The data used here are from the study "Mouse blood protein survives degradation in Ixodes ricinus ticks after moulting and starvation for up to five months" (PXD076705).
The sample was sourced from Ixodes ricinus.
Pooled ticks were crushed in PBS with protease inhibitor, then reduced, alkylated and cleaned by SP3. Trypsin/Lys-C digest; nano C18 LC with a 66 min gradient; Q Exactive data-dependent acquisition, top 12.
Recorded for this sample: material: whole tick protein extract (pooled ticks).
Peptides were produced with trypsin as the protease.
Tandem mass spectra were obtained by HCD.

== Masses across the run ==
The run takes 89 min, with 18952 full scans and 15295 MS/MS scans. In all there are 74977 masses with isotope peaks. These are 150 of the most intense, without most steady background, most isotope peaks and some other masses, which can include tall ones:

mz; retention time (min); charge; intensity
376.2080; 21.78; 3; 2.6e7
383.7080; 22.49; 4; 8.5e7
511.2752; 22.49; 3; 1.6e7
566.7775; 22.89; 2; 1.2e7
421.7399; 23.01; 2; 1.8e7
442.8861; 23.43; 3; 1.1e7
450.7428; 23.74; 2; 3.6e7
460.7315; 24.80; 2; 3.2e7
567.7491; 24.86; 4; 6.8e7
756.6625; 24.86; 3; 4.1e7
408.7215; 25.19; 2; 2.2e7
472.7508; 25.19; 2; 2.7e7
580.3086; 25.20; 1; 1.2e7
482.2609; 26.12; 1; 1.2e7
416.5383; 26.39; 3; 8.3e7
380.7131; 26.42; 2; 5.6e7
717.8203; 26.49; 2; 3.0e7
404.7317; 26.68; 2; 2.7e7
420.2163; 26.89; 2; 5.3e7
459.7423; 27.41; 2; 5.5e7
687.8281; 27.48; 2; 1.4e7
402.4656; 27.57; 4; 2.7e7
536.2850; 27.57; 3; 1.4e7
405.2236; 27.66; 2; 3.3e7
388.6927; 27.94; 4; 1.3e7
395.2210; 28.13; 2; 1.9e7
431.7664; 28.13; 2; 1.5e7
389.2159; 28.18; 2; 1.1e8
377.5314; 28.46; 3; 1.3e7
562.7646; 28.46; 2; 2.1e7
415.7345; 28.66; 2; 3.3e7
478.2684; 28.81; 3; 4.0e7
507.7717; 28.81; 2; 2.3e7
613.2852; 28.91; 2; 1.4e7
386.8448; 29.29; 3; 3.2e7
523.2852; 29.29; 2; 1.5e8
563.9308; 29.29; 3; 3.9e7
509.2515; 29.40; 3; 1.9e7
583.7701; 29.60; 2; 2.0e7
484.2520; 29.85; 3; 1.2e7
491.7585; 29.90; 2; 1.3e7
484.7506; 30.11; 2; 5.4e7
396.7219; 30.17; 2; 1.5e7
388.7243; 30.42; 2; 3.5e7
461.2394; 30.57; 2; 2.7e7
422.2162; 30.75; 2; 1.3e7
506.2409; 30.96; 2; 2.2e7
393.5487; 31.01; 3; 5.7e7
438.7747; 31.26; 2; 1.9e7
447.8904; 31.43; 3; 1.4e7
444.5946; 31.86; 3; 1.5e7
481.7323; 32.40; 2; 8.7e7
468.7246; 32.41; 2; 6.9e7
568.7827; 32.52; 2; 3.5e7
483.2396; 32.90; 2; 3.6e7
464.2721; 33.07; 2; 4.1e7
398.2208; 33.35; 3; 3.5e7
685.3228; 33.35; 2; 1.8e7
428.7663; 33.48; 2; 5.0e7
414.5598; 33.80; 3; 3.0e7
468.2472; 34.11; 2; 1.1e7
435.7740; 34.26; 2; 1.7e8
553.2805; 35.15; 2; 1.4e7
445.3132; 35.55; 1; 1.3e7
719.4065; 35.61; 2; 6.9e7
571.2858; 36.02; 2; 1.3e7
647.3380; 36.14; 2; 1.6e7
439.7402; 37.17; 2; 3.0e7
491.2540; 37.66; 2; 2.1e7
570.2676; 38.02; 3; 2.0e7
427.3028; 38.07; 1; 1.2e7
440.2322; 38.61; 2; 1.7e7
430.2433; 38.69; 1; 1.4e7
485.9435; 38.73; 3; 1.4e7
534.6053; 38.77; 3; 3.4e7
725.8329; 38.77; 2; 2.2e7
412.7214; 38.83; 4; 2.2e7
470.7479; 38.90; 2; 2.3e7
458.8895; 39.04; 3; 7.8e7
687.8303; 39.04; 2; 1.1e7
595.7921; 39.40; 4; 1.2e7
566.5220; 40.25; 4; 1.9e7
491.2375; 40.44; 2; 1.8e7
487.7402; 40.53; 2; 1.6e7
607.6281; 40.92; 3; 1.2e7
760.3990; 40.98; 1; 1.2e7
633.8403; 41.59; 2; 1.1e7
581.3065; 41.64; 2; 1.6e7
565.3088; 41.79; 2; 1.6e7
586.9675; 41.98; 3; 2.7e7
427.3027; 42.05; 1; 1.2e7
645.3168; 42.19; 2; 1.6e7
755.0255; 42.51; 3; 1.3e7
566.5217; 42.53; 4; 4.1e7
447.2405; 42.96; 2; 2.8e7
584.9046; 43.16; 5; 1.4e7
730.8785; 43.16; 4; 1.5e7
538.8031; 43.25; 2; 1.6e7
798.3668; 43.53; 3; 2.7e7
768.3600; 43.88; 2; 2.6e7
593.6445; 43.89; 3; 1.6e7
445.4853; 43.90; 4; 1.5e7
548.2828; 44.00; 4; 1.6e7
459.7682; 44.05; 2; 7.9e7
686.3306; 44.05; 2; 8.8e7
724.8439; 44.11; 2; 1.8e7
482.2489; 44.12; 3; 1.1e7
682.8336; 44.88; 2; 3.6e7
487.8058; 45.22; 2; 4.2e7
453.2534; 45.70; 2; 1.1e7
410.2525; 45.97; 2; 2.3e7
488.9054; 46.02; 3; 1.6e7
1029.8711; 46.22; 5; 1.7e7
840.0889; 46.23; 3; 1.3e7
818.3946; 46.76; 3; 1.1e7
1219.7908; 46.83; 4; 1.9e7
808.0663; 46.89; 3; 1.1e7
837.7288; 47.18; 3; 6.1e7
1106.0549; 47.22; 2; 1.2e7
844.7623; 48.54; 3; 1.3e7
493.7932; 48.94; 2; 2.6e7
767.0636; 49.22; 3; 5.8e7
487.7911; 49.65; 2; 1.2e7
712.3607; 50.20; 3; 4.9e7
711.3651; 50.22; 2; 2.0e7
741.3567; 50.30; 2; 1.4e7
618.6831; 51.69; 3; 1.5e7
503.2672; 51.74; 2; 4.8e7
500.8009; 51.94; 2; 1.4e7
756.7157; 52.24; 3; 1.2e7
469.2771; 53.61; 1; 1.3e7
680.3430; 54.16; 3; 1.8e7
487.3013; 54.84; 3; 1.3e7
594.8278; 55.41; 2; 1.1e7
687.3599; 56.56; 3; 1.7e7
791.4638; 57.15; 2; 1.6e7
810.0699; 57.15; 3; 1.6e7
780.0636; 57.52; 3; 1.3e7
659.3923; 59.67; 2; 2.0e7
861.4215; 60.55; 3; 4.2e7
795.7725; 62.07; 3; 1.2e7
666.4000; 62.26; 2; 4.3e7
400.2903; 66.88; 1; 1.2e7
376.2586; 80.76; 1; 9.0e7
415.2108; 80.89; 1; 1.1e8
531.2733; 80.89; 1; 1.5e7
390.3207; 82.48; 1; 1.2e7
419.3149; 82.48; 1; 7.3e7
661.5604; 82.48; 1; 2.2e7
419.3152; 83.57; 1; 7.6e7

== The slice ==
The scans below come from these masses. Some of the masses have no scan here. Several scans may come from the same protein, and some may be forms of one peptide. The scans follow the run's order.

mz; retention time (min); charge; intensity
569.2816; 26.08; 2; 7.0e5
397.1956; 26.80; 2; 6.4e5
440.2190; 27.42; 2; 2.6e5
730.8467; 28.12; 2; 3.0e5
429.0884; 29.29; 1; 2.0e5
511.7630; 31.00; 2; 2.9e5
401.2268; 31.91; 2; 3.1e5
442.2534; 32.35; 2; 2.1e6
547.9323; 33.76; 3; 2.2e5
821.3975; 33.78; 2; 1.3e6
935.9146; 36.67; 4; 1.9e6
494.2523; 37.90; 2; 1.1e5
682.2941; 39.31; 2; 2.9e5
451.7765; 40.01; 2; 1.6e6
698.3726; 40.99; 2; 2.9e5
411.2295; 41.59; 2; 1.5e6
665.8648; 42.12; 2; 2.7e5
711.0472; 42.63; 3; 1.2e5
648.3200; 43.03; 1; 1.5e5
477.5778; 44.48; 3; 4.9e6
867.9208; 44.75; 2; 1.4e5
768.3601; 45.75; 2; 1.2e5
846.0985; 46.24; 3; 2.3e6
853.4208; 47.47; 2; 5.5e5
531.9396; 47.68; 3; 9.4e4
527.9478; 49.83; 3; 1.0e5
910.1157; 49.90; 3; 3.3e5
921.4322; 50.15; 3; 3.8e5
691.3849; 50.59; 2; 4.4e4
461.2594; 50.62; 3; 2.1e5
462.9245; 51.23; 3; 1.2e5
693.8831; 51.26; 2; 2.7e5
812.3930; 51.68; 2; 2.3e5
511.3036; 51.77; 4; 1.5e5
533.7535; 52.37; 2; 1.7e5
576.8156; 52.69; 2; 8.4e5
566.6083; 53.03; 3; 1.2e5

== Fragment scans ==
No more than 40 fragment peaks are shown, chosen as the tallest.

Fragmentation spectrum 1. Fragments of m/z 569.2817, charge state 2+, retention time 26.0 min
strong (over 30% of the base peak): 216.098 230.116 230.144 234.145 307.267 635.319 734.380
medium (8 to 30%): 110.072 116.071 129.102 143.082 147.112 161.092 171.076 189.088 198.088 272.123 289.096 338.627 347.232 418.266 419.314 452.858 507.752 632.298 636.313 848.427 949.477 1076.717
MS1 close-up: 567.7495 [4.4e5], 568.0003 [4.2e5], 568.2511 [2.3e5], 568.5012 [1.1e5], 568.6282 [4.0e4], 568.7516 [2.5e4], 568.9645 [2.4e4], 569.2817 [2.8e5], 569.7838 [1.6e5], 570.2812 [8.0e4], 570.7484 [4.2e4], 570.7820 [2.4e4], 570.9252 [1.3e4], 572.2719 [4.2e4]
Ranking:
1. STTNVGC(cam)AISK	99%
Protein: Putative scp gapr-1 like scp-like extracellular protein (V5H6N1)
Fragment annotation: [(147.11, "y1"), (234.15, "y2"), (347.23, "y3"), (418.27, "y4"), (635.32, "y6"), (734.38, "y7"), (848.43, "y8"), (949.48, "y9"), (189.09, "b2"), (129.10, "y1-H2O"), (171.08, "b2-H2O"), (272.12, "b3-H2O"), (161.09, "a2"), (198.09, "internal-TN-H2O"), (216.10, "internal-TN"), (289.10, "internal-GC(cam)A")]

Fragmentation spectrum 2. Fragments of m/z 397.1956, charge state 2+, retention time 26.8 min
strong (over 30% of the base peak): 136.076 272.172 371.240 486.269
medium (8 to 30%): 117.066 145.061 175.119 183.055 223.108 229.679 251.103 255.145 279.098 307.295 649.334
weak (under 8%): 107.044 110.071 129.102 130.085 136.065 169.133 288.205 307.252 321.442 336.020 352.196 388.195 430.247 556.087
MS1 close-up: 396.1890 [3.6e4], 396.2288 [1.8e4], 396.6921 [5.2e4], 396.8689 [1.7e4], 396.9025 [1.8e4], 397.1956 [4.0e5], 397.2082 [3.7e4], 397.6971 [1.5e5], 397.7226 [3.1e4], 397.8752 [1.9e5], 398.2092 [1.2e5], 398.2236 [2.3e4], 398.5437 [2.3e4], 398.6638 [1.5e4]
Ranking:
1. GSYDVPR	99%
Protein: Phospholipase B-like (V5ICT0)
Fragment annotation: [(175.12, "y1"), (272.17, "y2"), (371.24, "y3"), (486.27, "y4"), (649.33, "y5"), (145.06, "b2"), (255.15, "y2-NH3"), (117.07, "a2"), (388.20, "precursor-H2O(2+)"), (223.11, "internal-SY-CO"), (251.10, "internal-SY"), (279.10, "internal-YD"), (136.08, "immonium Y")]

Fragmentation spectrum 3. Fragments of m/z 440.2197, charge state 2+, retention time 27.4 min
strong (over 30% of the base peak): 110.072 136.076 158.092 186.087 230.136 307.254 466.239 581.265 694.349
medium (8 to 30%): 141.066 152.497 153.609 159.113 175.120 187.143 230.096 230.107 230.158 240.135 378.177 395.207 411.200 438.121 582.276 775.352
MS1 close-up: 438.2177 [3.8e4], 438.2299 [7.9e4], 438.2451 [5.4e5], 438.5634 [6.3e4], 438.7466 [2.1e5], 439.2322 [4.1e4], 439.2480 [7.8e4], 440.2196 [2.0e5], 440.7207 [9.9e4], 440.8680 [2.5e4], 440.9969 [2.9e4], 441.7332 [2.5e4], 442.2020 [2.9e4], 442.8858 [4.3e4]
Ranking:
1. NAIDAGYR	99%
Protein: Putative aldo/keto reductase family (A0A0K8RF39)
Fragment annotation: [(175.12, "y1"), (395.21, "y3"), (466.24, "y4"), (581.27, "y5"), (694.35, "y6"), (186.09, "b2"), (378.18, "y3-NH3"), (158.09, "a2"), (136.08, "immonium Y")]

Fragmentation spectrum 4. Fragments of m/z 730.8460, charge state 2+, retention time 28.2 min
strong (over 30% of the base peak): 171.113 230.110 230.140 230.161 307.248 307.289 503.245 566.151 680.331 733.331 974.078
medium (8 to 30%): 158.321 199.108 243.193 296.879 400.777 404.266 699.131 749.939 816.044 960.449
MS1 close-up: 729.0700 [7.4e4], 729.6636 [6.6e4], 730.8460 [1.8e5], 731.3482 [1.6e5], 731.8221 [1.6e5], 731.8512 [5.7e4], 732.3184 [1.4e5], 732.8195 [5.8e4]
Ranking:
1. TPGSSANIETPSGDK	90%
Protein: Putative basic proline-rich protein (V5ICJ5)
Fragment annotation: [(503.25, "y5"), (733.33, "y7"), (960.45, "y9"), (680.33, "y14(2+)"), (199.11, "b2"), (171.11, "a2")]

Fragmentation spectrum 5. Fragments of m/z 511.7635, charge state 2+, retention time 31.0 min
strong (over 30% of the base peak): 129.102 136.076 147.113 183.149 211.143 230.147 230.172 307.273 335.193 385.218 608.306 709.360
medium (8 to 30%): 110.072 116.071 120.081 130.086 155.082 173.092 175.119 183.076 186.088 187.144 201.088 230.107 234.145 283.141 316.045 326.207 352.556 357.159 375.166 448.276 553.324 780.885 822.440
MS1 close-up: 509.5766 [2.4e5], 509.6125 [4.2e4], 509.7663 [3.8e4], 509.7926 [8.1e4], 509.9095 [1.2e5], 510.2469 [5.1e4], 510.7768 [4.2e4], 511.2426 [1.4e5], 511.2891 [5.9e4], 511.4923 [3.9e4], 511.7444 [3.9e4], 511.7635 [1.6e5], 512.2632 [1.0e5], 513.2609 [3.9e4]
Ranking:
1. EALTC(cam)ITSK	99%
Protein: Antimicrobial peptide microplusin (A0A0K8RB39)
Fragment annotation: [(147.11, "y1"), (234.15, "y2"), (335.19, "y3"), (448.28, "y4"), (608.31, "y5"), (709.36, "y6"), (822.44, "y7"), (201.09, "b2"), (129.10, "y1-H2O"), (130.09, "y1-NH3"), (183.08, "b2-H2O"), (173.09, "a2")]

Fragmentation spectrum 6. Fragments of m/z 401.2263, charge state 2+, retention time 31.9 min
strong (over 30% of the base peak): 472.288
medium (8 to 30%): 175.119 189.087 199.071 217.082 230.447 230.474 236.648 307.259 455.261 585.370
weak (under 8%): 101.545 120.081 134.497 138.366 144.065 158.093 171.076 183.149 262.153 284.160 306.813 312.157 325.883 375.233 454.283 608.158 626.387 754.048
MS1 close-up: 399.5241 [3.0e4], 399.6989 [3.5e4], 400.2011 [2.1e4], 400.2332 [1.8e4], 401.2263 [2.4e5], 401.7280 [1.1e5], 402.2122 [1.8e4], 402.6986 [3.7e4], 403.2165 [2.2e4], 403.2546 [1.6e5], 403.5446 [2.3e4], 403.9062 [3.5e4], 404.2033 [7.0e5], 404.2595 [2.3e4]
Ranking:
1. DTIPLSR	99%
Protein: Putative selenium dependent salivary glutathione peroxidase (A0A0K8RGZ0)
Fragment annotation: [(175.12, "y1"), (262.15, "y2"), (375.23, "y3"), (472.29, "y4"), (236.65, "y4(2+)"), (585.37, "y5"), (217.08, "b2"), (158.09, "y1-NH3"), (454.28, "y4-H2O"), (455.26, "y4-NH3"), (199.07, "b2-H2O"), (312.16, "b3-H2O"), (189.09, "a2")]

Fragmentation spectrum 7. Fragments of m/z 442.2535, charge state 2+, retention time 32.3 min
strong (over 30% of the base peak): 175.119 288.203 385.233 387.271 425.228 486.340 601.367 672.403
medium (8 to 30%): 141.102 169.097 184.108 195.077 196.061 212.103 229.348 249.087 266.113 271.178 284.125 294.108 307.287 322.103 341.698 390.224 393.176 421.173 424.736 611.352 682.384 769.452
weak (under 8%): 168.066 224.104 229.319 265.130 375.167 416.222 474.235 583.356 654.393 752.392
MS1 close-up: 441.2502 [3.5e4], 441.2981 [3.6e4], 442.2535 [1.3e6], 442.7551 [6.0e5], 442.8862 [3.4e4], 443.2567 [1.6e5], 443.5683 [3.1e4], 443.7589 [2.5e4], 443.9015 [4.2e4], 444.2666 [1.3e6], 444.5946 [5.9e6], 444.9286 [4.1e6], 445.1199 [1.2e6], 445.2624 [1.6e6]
Ranking:
1. NPADVVIR	99%
Protein: Putative btsp (A0A147BWK1)
Fragment annotation: [(175.12, "y1"), (288.20, "y2"), (387.27, "y3"), (486.34, "y4"), (601.37, "y5"), (672.40, "y6"), (769.45, "y7"), (385.23, "y7(2+)"), (212.10, "b2"), (271.18, "y2-NH3"), (583.36, "y5-H2O"), (654.39, "y6-H2O"), (195.08, "b2-NH3"), (265.13, "b3-H2O"), (266.11, "b3-NH3"), (184.11, "a2"), (141.10, "internal-PA-CO"), (169.10, "internal-PA"), (284.13, "internal-PAD")]

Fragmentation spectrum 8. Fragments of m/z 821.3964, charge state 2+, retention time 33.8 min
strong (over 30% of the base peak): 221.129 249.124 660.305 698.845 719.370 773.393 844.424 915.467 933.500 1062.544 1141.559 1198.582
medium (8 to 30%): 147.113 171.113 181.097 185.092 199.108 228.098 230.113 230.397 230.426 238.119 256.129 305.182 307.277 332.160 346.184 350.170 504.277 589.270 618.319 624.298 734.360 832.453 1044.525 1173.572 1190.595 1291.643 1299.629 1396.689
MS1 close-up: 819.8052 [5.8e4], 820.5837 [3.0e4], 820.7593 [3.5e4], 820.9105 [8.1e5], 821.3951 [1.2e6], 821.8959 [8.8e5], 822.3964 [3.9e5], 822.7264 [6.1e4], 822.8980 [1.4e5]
Ranking:
1. SSAPTGPEAAIANEGNR	99%
Protein: Putative btsp (A0A147BWK1)
Fragment annotation: [(346.18, "y3"), (589.27, "y5"), (660.31, "y6"), (773.39, "y7"), (844.42, "y8"), (915.47, "y9"), (1141.56, "y11"), (1198.58, "y12"), (1299.63, "y13"), (1396.69, "y14"), (698.85, "y14(2+)"), (734.36, "y15(2+)"), (228.10, "b3-H2O"), (171.11, "internal-PT-CO"), (181.10, "internal-PT-H2O"), (199.11, "internal-PT"), (238.12, "internal-SAP-H2O"), (256.13, "internal-SAP")]

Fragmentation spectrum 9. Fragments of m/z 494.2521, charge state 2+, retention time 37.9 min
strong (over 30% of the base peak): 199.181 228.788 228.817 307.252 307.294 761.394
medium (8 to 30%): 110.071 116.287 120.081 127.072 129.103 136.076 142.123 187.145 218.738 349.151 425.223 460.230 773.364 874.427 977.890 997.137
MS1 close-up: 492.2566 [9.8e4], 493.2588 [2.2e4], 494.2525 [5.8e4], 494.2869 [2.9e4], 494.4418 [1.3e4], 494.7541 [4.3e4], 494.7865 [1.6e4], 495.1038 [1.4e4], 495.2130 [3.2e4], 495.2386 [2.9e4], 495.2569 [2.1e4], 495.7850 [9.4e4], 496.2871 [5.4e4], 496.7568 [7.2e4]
Ranking:
1. LTNYAMFK	75%
Protein: Phospholipase B-like (V5ICT0), if the peptide is right
Fragment annotation: [(425.22, "y3"), (773.36, "y6"), (874.43, "y7"), (129.10, "y1-H2O"), (187.15, "a2"), (349.15, "internal-NYA"), (120.08, "immonium F"), (136.08, "immonium Y")]

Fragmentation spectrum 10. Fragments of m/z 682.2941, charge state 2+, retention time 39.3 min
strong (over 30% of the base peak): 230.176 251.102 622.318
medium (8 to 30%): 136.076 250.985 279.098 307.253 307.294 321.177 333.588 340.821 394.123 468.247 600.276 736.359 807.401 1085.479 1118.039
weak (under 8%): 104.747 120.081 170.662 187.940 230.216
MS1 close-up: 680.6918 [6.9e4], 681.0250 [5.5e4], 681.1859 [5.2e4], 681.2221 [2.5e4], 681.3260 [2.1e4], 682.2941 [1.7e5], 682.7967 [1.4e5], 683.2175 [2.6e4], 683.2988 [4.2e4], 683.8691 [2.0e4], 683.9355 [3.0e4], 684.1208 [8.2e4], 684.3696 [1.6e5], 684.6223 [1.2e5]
Ranking:
1. DYDYANPGFSSK	99%
Protein: Putative scp gapr-1 like scp-like extracellular protein (V5H6N1)
Fragment annotation: [(321.18, "y3"), (468.25, "y4"), (622.32, "y6"), (736.36, "y7"), (807.40, "y8"), (1085.48, "y10"), (279.10, "b2"), (394.12, "b3"), (251.10, "a2"), (120.08, "immonium F"), (136.08, "immonium Y")]

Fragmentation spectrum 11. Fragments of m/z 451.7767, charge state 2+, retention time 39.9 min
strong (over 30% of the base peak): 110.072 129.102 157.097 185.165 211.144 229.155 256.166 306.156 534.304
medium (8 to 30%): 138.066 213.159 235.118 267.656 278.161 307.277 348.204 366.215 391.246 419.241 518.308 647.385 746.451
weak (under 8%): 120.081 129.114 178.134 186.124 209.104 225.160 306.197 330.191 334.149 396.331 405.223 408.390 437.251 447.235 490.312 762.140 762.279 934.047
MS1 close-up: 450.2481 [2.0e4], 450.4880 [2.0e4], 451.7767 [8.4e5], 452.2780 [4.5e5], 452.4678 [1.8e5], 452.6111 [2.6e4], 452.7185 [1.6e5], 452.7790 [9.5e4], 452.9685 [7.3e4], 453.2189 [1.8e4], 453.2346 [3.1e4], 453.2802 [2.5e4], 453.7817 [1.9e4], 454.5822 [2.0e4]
Ranking:
1. GVVLPAHPL	99%
Protein: Fumarylacetoacetase (V5HI57)
Fragment annotation: [(229.16, "y2"), (366.22, "y3"), (437.25, "y4"), (534.30, "y5"), (267.66, "y5(2+)"), (647.39, "y6"), (746.45, "y7"), (157.10, "b2"), (256.17, "b3"), (211.14, "y2-H2O"), (348.20, "y3-H2O"), (419.24, "y4-H2O"), (129.10, "a2"), (185.17, "internal-VL-CO"), (209.10, "internal-AH"), (213.16, "internal-VL"), (235.12, "internal-HP"), (306.16, "internal-PAH"), (110.07, "immonium H")]

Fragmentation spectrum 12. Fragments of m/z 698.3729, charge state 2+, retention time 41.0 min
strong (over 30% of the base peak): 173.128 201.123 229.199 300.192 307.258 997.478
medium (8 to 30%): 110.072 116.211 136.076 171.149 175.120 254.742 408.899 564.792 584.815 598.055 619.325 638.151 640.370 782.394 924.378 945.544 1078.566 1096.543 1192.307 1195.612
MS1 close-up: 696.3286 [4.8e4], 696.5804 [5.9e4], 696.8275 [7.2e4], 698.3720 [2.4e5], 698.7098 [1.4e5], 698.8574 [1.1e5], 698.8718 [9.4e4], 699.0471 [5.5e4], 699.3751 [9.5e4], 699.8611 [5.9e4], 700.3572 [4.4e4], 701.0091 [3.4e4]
Ranking:
1. SIVVTNYEETIK	90%
Protein: 4-hydroxyphenylpyruvate dioxygenase (A0A0K8RDJ5)
Fragment annotation: [(619.33, "y5"), (782.39, "y6"), (997.48, "y8"), (1096.54, "y9"), (1195.61, "y10"), (201.12, "b2"), (300.19, "b3"), (173.13, "a2"), (136.08, "immonium Y")]

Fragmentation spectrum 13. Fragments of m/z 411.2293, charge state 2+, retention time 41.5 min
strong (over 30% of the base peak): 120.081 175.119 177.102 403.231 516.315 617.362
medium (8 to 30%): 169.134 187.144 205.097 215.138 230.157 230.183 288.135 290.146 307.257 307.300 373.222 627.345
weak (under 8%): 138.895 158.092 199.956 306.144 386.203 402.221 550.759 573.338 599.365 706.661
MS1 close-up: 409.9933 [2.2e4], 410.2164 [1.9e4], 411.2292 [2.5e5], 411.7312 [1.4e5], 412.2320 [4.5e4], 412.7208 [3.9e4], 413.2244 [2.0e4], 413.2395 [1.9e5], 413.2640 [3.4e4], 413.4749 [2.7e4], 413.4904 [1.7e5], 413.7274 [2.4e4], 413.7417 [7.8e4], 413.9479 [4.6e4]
Ranking:
1. GFTLLDR	99%
Protein: Putative catalytically inactive chitinase-like lectins (V5ICA0)
Fragment annotation: [(175.12, "y1"), (290.15, "y2"), (403.23, "y3"), (516.32, "y4"), (617.36, "y5"), (205.10, "b2"), (306.14, "b3"), (158.09, "y1-NH3"), (386.20, "y3-NH3"), (288.14, "b3-H2O"), (177.10, "a2"), (402.22, "precursor-H2O(2+)"), (187.14, "internal-TL-CO"), (215.14, "internal-TL"), (120.08, "immonium F")]

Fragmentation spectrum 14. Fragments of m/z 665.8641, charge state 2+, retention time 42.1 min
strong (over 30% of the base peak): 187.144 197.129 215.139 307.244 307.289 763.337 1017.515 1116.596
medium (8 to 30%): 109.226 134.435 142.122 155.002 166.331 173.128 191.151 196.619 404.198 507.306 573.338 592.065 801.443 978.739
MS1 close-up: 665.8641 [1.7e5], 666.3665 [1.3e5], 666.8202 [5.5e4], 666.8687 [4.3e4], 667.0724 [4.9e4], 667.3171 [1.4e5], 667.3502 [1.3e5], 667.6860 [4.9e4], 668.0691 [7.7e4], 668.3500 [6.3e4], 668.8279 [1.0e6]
Ranking:
1. ITVSEDLNALQK	90%
Protein: 4-hydroxyphenylpyruvate dioxygenase (A0A0K8RDJ5)
Fragment annotation: [(573.34, "y5"), (801.44, "y7"), (1017.52, "y9"), (1116.60, "y10"), (215.14, "b2"), (197.13, "b2-H2O"), (187.14, "a2")]

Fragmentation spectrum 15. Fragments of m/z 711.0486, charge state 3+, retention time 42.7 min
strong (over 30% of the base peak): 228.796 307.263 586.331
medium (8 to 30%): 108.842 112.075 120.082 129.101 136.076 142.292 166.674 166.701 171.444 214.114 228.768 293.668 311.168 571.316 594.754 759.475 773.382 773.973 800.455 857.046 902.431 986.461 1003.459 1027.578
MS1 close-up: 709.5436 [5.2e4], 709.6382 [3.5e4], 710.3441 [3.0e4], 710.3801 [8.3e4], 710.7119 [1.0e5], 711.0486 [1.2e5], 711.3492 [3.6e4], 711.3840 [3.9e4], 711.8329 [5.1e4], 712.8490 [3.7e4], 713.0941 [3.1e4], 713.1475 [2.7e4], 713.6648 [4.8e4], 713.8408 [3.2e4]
Ranking:
1. IRTDTADETVNLTIPVSQR isolated at M+2	90%
Protein: Putative titin (A0A131XRQ7)
Fragment annotation: [(586.33, "y5"), (293.67, "y5(2+)"), (800.46, "y7"), (1027.58, "y9"), (773.38, "b7"), (902.43, "b8"), (1003.46, "b9"), (986.46, "b9-NH3")]

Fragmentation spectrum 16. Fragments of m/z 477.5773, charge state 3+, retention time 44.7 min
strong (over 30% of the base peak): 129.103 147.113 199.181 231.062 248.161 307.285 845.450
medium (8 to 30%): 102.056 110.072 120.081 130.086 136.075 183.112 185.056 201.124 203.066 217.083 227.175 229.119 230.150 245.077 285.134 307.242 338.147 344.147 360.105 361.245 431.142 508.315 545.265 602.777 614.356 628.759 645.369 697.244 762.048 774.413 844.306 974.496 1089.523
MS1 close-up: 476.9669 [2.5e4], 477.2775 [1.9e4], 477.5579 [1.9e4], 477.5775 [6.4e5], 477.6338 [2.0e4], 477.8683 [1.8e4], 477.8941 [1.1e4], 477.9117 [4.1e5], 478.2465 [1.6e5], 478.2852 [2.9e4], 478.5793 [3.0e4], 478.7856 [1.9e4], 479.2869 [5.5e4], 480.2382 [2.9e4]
Ranking: not identified

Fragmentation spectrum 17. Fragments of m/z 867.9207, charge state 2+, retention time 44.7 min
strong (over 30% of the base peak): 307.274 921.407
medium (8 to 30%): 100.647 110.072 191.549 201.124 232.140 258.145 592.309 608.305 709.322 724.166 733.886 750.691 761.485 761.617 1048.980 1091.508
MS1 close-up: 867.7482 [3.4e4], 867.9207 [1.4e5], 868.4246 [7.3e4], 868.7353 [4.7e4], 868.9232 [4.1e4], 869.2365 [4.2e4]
Ranking:
1. SLGIGSEGIPDQYADGR	90%
Protein: Glycine N-methyltransferase (V5HDU5)
Fragment annotation: [(232.14, "y2"), (709.32, "y6"), (921.41, "y8"), (1091.51, "y10"), (201.12, "b2"), (258.15, "b3")]

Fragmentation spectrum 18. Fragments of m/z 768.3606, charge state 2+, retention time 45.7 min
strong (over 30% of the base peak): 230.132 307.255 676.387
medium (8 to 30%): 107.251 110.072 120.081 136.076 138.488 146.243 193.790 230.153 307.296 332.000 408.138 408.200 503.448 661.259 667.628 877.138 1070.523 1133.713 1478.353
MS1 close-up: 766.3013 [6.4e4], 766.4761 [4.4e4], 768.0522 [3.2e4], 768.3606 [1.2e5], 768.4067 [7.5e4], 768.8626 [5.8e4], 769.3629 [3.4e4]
Ranking: no reliable match

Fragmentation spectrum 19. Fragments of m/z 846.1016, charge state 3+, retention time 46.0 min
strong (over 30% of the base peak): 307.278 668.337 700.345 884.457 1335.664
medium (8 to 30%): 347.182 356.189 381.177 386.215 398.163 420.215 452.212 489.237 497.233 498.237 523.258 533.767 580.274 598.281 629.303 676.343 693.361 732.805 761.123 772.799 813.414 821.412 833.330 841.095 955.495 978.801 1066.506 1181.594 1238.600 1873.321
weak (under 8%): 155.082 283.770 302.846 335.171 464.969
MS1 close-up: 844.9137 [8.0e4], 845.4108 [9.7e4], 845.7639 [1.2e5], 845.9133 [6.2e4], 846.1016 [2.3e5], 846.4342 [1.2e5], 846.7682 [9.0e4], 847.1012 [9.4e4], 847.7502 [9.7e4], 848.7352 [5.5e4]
Ranking: no confident match

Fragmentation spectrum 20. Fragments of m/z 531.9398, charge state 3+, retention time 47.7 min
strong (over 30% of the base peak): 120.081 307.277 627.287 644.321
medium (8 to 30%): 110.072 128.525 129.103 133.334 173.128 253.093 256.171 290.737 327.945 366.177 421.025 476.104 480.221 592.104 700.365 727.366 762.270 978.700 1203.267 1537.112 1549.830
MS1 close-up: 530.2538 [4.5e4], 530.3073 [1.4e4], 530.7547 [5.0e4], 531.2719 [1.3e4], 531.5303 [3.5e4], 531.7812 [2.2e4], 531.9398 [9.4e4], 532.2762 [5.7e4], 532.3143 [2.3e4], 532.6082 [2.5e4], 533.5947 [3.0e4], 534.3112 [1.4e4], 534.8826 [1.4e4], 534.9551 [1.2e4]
Ranking:
1. DHINFPGLGGDNPLK	90%
Protein: Purine nucleoside phosphorylase (A0A6B0V9D7)
Fragment annotation: [(700.37, "y7"), (253.09, "b2"), (366.18, "b3"), (480.22, "b4"), (627.29, "b5"), (129.10, "y1-H2O"), (110.07, "immonium H"), (120.08, "immonium F")]

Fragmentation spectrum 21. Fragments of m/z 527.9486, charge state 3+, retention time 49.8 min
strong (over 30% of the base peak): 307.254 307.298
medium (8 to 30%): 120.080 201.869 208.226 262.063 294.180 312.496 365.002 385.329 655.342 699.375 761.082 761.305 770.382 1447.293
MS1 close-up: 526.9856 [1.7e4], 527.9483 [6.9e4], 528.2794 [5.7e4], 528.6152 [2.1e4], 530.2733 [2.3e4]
Ranking:
1. ERIVSNLDVFDFK	90%
Protein: Putative aldo/keto reductase family (A0A0K8RF39)
Fragment annotation: [(294.18, "y2"), (655.34, "y5"), (770.38, "y6"), (699.38, "b6"), (120.08, "immonium F")]

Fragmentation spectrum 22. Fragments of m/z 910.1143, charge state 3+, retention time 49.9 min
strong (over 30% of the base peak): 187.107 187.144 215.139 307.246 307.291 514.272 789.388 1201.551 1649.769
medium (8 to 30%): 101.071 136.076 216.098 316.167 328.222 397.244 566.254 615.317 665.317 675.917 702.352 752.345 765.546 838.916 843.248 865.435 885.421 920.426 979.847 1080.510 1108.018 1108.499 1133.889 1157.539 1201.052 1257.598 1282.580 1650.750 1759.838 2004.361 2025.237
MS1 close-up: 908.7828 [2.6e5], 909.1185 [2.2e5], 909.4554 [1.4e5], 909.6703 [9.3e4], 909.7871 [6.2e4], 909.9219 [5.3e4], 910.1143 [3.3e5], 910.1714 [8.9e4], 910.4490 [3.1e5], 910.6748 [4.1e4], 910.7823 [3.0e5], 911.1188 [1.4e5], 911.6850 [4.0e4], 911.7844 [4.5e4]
Ranking:
1. TLLSVGGWQHPNGVFSQMSSTPQNR	90%
Protein: Putative catalytically inactive chitinase-like lectins (V5ICA0)
Fragment annotation: [(514.27, "y4"), (615.32, "y5"), (702.35, "y6"), (789.39, "y7"), (920.43, "y8"), (1282.58, "y11"), (1649.77, "y15"), (1157.54, "y21(2+)"), (1201.05, "y22(2+)"), (1257.60, "y23(2+)"), (215.14, "b2"), (328.22, "b3"), (1108.02, "b21(2+)"), (397.24, "b4-H2O"), (187.14, "a2"), (187.11, "internal-SV"), (216.10, "internal-SQ"), (101.07, "immonium Q"), (1201.55, "y22(2+) isotope")]

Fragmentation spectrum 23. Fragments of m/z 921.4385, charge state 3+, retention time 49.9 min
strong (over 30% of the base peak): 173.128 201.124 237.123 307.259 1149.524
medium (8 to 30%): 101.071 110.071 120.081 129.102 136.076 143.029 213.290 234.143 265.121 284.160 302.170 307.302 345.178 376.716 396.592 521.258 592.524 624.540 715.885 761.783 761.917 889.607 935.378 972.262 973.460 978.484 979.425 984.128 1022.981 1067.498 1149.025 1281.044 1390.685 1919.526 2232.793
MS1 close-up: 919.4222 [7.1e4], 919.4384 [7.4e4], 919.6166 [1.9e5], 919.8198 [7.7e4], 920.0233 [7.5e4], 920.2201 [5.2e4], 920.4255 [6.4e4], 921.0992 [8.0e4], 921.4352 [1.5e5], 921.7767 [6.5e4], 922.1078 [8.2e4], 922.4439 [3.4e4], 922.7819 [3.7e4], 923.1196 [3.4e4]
Ranking:
1. TVTYYADESGFHAEVITNELGTESK isolated at M+1	90%
Protein: Putative btsp (A0A147BWK1)
Fragment annotation: [(234.14, "y2"), (521.26, "y5"), (978.48, "y9"), (1390.69, "y13"), (1067.50, "y20(2+)"), (1149.03, "y21(2+)"), (201.12, "b2"), (302.17, "b3"), (1149.52, "b21(2+)"), (129.10, "y1-H2O"), (345.18, "y3-H2O"), (1022.98, "y19-H2O(2+)"), (284.16, "b3-H2O"), (173.13, "a2"), (110.07, "immonium H"), (120.08, "immonium F"), (136.08, "immonium Y")]

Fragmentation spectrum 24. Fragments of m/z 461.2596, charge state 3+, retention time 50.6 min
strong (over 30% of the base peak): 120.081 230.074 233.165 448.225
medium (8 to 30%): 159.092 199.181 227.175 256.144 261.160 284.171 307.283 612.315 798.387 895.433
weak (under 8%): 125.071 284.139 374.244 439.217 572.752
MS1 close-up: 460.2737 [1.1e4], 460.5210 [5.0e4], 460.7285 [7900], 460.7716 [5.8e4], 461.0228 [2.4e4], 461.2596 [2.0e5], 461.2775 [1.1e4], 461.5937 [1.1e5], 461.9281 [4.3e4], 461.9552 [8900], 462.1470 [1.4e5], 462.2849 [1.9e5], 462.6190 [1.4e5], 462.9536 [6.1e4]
Ranking:
1. FLLLPWAQEHK	99%
Protein: Putative aldo/keto reductase family (A0A0K8RF39)
Fragment annotation: [(284.17, "y2"), (612.32, "y5"), (798.39, "y6"), (895.43, "y7"), (448.23, "y7(2+)"), (261.16, "b2"), (374.24, "b3"), (439.22, "y7-H2O(2+)"), (233.17, "a2"), (199.18, "internal-LL-CO"), (227.18, "internal-LL"), (256.14, "internal-PW-CO"), (284.14, "internal-PW"), (120.08, "immonium F"), (159.09, "immonium W")]

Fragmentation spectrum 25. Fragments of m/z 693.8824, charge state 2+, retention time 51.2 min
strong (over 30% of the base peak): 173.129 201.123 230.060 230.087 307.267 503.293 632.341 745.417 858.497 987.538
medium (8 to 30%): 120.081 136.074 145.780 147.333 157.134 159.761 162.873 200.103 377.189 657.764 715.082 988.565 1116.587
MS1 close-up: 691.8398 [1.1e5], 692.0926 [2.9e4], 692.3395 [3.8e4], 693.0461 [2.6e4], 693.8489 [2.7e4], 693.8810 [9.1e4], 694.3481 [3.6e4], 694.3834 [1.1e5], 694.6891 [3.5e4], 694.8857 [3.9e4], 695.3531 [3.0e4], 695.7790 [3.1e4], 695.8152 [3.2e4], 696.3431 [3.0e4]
Ranking:
1. SLAQELLETNIR	99%
Protein: (3R)-3-hydroxyacyl-CoA dehydrogenase (V5HCM4)
Fragment annotation: [(503.29, "y4"), (632.34, "y5"), (745.42, "y6"), (858.50, "y7"), (987.54, "y8"), (201.12, "b2"), (173.13, "a2"), (200.10, "internal-AQ")]

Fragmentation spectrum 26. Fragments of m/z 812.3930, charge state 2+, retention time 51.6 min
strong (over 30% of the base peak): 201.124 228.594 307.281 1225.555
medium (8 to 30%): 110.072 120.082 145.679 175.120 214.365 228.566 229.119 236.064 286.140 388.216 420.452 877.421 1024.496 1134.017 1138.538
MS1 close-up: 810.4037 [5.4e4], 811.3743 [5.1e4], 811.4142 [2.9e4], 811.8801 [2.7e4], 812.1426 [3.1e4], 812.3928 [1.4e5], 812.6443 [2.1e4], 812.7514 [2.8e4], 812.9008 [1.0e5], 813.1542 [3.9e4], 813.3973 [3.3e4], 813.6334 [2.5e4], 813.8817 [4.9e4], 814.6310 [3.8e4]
Ranking:
1. DIGLSNFNSEQIMR	99%
Protein: Putative aldo/keto reductase family (A0A0K8RF39)
Fragment annotation: [(175.12, "y1"), (877.42, "y7"), (1024.50, "y8"), (1138.54, "y9"), (1225.56, "y10"), (229.12, "b2"), (286.14, "b3"), (201.12, "a2"), (120.08, "immonium F")]

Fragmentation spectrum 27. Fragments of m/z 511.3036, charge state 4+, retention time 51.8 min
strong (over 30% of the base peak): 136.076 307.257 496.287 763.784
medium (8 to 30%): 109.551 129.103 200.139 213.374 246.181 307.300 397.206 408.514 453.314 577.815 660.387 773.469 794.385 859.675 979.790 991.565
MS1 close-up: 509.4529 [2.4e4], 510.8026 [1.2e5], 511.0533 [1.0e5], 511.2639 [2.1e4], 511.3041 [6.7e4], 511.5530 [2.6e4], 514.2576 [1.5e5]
Ranking:
1. KPRPGVAIGDYILDLSVVK isolated at M+2	90%
Protein: Fumarylacetoacetase (V5HI57)
Fragment annotation: [(246.18, "y2"), (660.39, "y6"), (773.47, "y7"), (991.57, "b10"), (496.29, "b10(2+)"), (577.82, "b11(2+)"), (129.10, "y1-H2O"), (136.08, "immonium Y")]

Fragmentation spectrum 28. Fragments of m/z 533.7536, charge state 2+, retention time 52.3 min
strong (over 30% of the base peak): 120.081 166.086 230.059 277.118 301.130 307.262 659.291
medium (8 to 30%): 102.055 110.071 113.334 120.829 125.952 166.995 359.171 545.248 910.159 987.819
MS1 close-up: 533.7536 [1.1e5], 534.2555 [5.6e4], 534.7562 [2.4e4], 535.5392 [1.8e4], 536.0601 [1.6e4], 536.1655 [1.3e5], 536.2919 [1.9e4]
Ranking:
1. HYPFNIEF	99%
Protein: Putative aldo/keto reductase family (A0A0K8RF39)
Fragment annotation: [(166.09, "y1"), (301.13, "b2"), (545.25, "b4"), (659.29, "b5"), (277.12, "y2-H2O"), (359.17, "internal-PFN"), (102.06, "immonium E"), (110.07, "immonium H"), (120.08, "immonium F")]

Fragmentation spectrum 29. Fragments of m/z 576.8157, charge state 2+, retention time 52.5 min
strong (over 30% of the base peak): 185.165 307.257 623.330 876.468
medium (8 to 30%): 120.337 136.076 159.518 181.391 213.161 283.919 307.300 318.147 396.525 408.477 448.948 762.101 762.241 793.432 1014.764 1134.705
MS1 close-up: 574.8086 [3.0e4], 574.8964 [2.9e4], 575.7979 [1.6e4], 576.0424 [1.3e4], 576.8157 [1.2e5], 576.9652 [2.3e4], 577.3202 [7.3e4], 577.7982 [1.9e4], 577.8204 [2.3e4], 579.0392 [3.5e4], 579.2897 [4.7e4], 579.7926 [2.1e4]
Ranking:
1. LVM(ox)GIPFFGR	90%
Protein: Putative catalytically inactive chitinase-like lectins (V5ICA0)
Fragment annotation: [(623.33, "y5"), (793.43, "y7"), (213.16, "b2"), (876.47, "y8-CH4SO"), (185.17, "a2"), (318.15, "internal-M(ox)GI")]

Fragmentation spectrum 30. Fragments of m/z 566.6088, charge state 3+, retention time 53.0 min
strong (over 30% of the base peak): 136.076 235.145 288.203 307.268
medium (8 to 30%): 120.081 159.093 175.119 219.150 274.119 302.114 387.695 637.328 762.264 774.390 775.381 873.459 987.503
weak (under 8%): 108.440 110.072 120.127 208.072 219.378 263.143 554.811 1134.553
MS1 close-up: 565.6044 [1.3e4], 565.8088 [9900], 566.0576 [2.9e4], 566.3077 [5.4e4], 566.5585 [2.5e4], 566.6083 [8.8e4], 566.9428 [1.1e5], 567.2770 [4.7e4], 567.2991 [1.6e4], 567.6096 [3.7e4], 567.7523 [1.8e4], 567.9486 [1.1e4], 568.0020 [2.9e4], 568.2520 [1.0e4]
Ranking:
1. YVDWFNVHAYDLR	99%
Protein: Putative catalytically inactive chitinase-like lectins (V5ICA0)
Fragment annotation: [(175.12, "y1"), (288.20, "y2"), (637.33, "y5"), (774.39, "y6"), (387.70, "y6(2+)"), (873.46, "y7"), (987.50, "y8"), (1134.55, "y9"), (263.14, "b2"), (235.15, "a2"), (274.12, "internal-DW-CO"), (302.11, "internal-DW"), (110.07, "immonium H"), (120.08, "immonium F"), (136.08, "immonium Y"), (159.09, "immonium W")]

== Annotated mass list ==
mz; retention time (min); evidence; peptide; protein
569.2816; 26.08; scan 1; STTNVGC(cam)AISK; Putative scp gapr-1 like scp-like extracellular protein (V5H6N1)
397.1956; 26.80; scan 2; GSYDVPR; Phospholipase B-like (V5ICT0)
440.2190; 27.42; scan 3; NAIDAGYR; Putative aldo/keto reductase family (A0A0K8RF39)
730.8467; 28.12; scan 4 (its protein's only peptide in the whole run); TPGSSANIETPSGDK; Putative basic proline-rich protein (V5ICJ5) (rests on one peptide)
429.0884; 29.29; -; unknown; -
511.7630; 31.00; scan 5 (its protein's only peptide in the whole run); EALTC(cam)ITSK; Antimicrobial peptide microplusin (A0A0K8RB39) (rests on one peptide)
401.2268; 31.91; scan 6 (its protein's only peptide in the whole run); DTIPLSR; Putative selenium dependent salivary glutathione peroxidase (A0A0K8RGZ0) (rests on one peptide)
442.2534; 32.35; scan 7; NPADVVIR; Putative btsp (A0A147BWK1)
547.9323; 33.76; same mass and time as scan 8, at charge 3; SSAPTGPEAAIANEGNR; Putative btsp (A0A147BWK1)
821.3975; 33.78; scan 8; SSAPTGPEAAIANEGNR; Putative btsp (A0A147BWK1)
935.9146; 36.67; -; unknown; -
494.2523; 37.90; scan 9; LTNYAMFK (uncertain); Phospholipase B-like (V5ICT0), if the peptide is right
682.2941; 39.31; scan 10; DYDYANPGFSSK; Putative scp gapr-1 like scp-like extracellular protein (V5H6N1)
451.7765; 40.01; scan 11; GVVLPAHPL; Fumarylacetoacetase (V5HI57)
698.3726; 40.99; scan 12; SIVVTNYEETIK; 4-hydroxyphenylpyruvate dioxygenase (A0A0K8RDJ5)
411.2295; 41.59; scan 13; GFTLLDR; Putative catalytically inactive chitinase-like lectins (V5ICA0)
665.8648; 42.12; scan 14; ITVSEDLNALQK; 4-hydroxyphenylpyruvate dioxygenase (A0A0K8RDJ5)
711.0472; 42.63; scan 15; IRTDTADETVNLTIPVSQR isolated at M+2; Putative titin (A0A131XRQ7)
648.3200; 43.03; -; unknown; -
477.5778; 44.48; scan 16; unknown; -
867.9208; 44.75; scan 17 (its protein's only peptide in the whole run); SLGIGSEGIPDQYADGR; Glycine N-methyltransferase (V5HDU5) (rests on one peptide)
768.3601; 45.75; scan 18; unknown; -
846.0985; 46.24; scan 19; unknown; -
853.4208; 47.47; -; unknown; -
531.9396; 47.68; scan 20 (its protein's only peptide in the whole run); DHINFPGLGGDNPLK; Purine nucleoside phosphorylase (A0A6B0V9D7) (rests on one peptide)
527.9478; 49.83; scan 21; ERIVSNLDVFDFK; Putative aldo/keto reductase family (A0A0K8RF39)
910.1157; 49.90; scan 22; TLLSVGGWQHPNGVFSQMSSTPQNR; Putative catalytically inactive chitinase-like lectins (V5ICA0)
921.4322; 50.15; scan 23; TVTYYADESGFHAEVITNELGTESK isolated at M+1; Putative btsp (A0A147BWK1)
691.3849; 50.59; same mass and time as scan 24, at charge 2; FLLLPWAQEHK; Putative aldo/keto reductase family (A0A0K8RF39)
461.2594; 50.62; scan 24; FLLLPWAQEHK; Putative aldo/keto reductase family (A0A0K8RF39)
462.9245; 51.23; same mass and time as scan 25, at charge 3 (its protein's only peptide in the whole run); SLAQELLETNIR; (3R)-3-hydroxyacyl-CoA dehydrogenase (V5HCM4) (rests on one peptide)
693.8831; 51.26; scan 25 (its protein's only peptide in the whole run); SLAQELLETNIR; (3R)-3-hydroxyacyl-CoA dehydrogenase (V5HCM4) (rests on one peptide)
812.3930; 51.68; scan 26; DIGLSNFNSEQIMR; Putative aldo/keto reductase family (A0A0K8RF39)
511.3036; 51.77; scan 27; KPRPGVAIGDYILDLSVVK isolated at M+2; Fumarylacetoacetase (V5HI57)
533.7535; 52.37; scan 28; HYPFNIEF; Putative aldo/keto reductase family (A0A0K8RF39)
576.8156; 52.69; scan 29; LVM(ox)GIPFFGR; Putative catalytically inactive chitinase-like lectins (V5ICA0)
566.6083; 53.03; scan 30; YVDWFNVHAYDLR; Putative catalytically inactive chitinase-like lectins (V5ICA0)

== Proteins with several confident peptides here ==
- Scans 1 and 10: 2 peptides of Putative scp gapr-1 like scp-like extracellular protein (V5H6N1). These scans cover residues 131-142 and 153-163 of its 196 residues.
- Scans 3, 21, 24, 26 and 28: 5 peptides of Putative aldo/keto reductase family (A0A0K8RF39). These scans cover residues 37-44, 159-172, 269-281 and 299-317 of its 317 residues.
- Scans 7, 8 and 23: 3 peptides of Putative btsp (A0A147BWK1). These scans cover residues 70-119 of its 122 residues.
- Scans 11 and 27: 2 peptides of Fumarylacetoacetase (V5HI57). These scans cover residues 70-88 and 451-459 of its 459 residues.
- Scans 12 and 14: 2 peptides of 4-hydroxyphenylpyruvate dioxygenase (A0A0K8RDJ5). These scans cover residues 226-237 and 308-319 of its 381 residues.
- Scans 13, 22, 29 and 30: 4 peptides of Putative catalytically inactive chitinase-like lectins (V5ICA0). These scans cover residues 119-143, 225-237 and 282-298 of its 420 residues.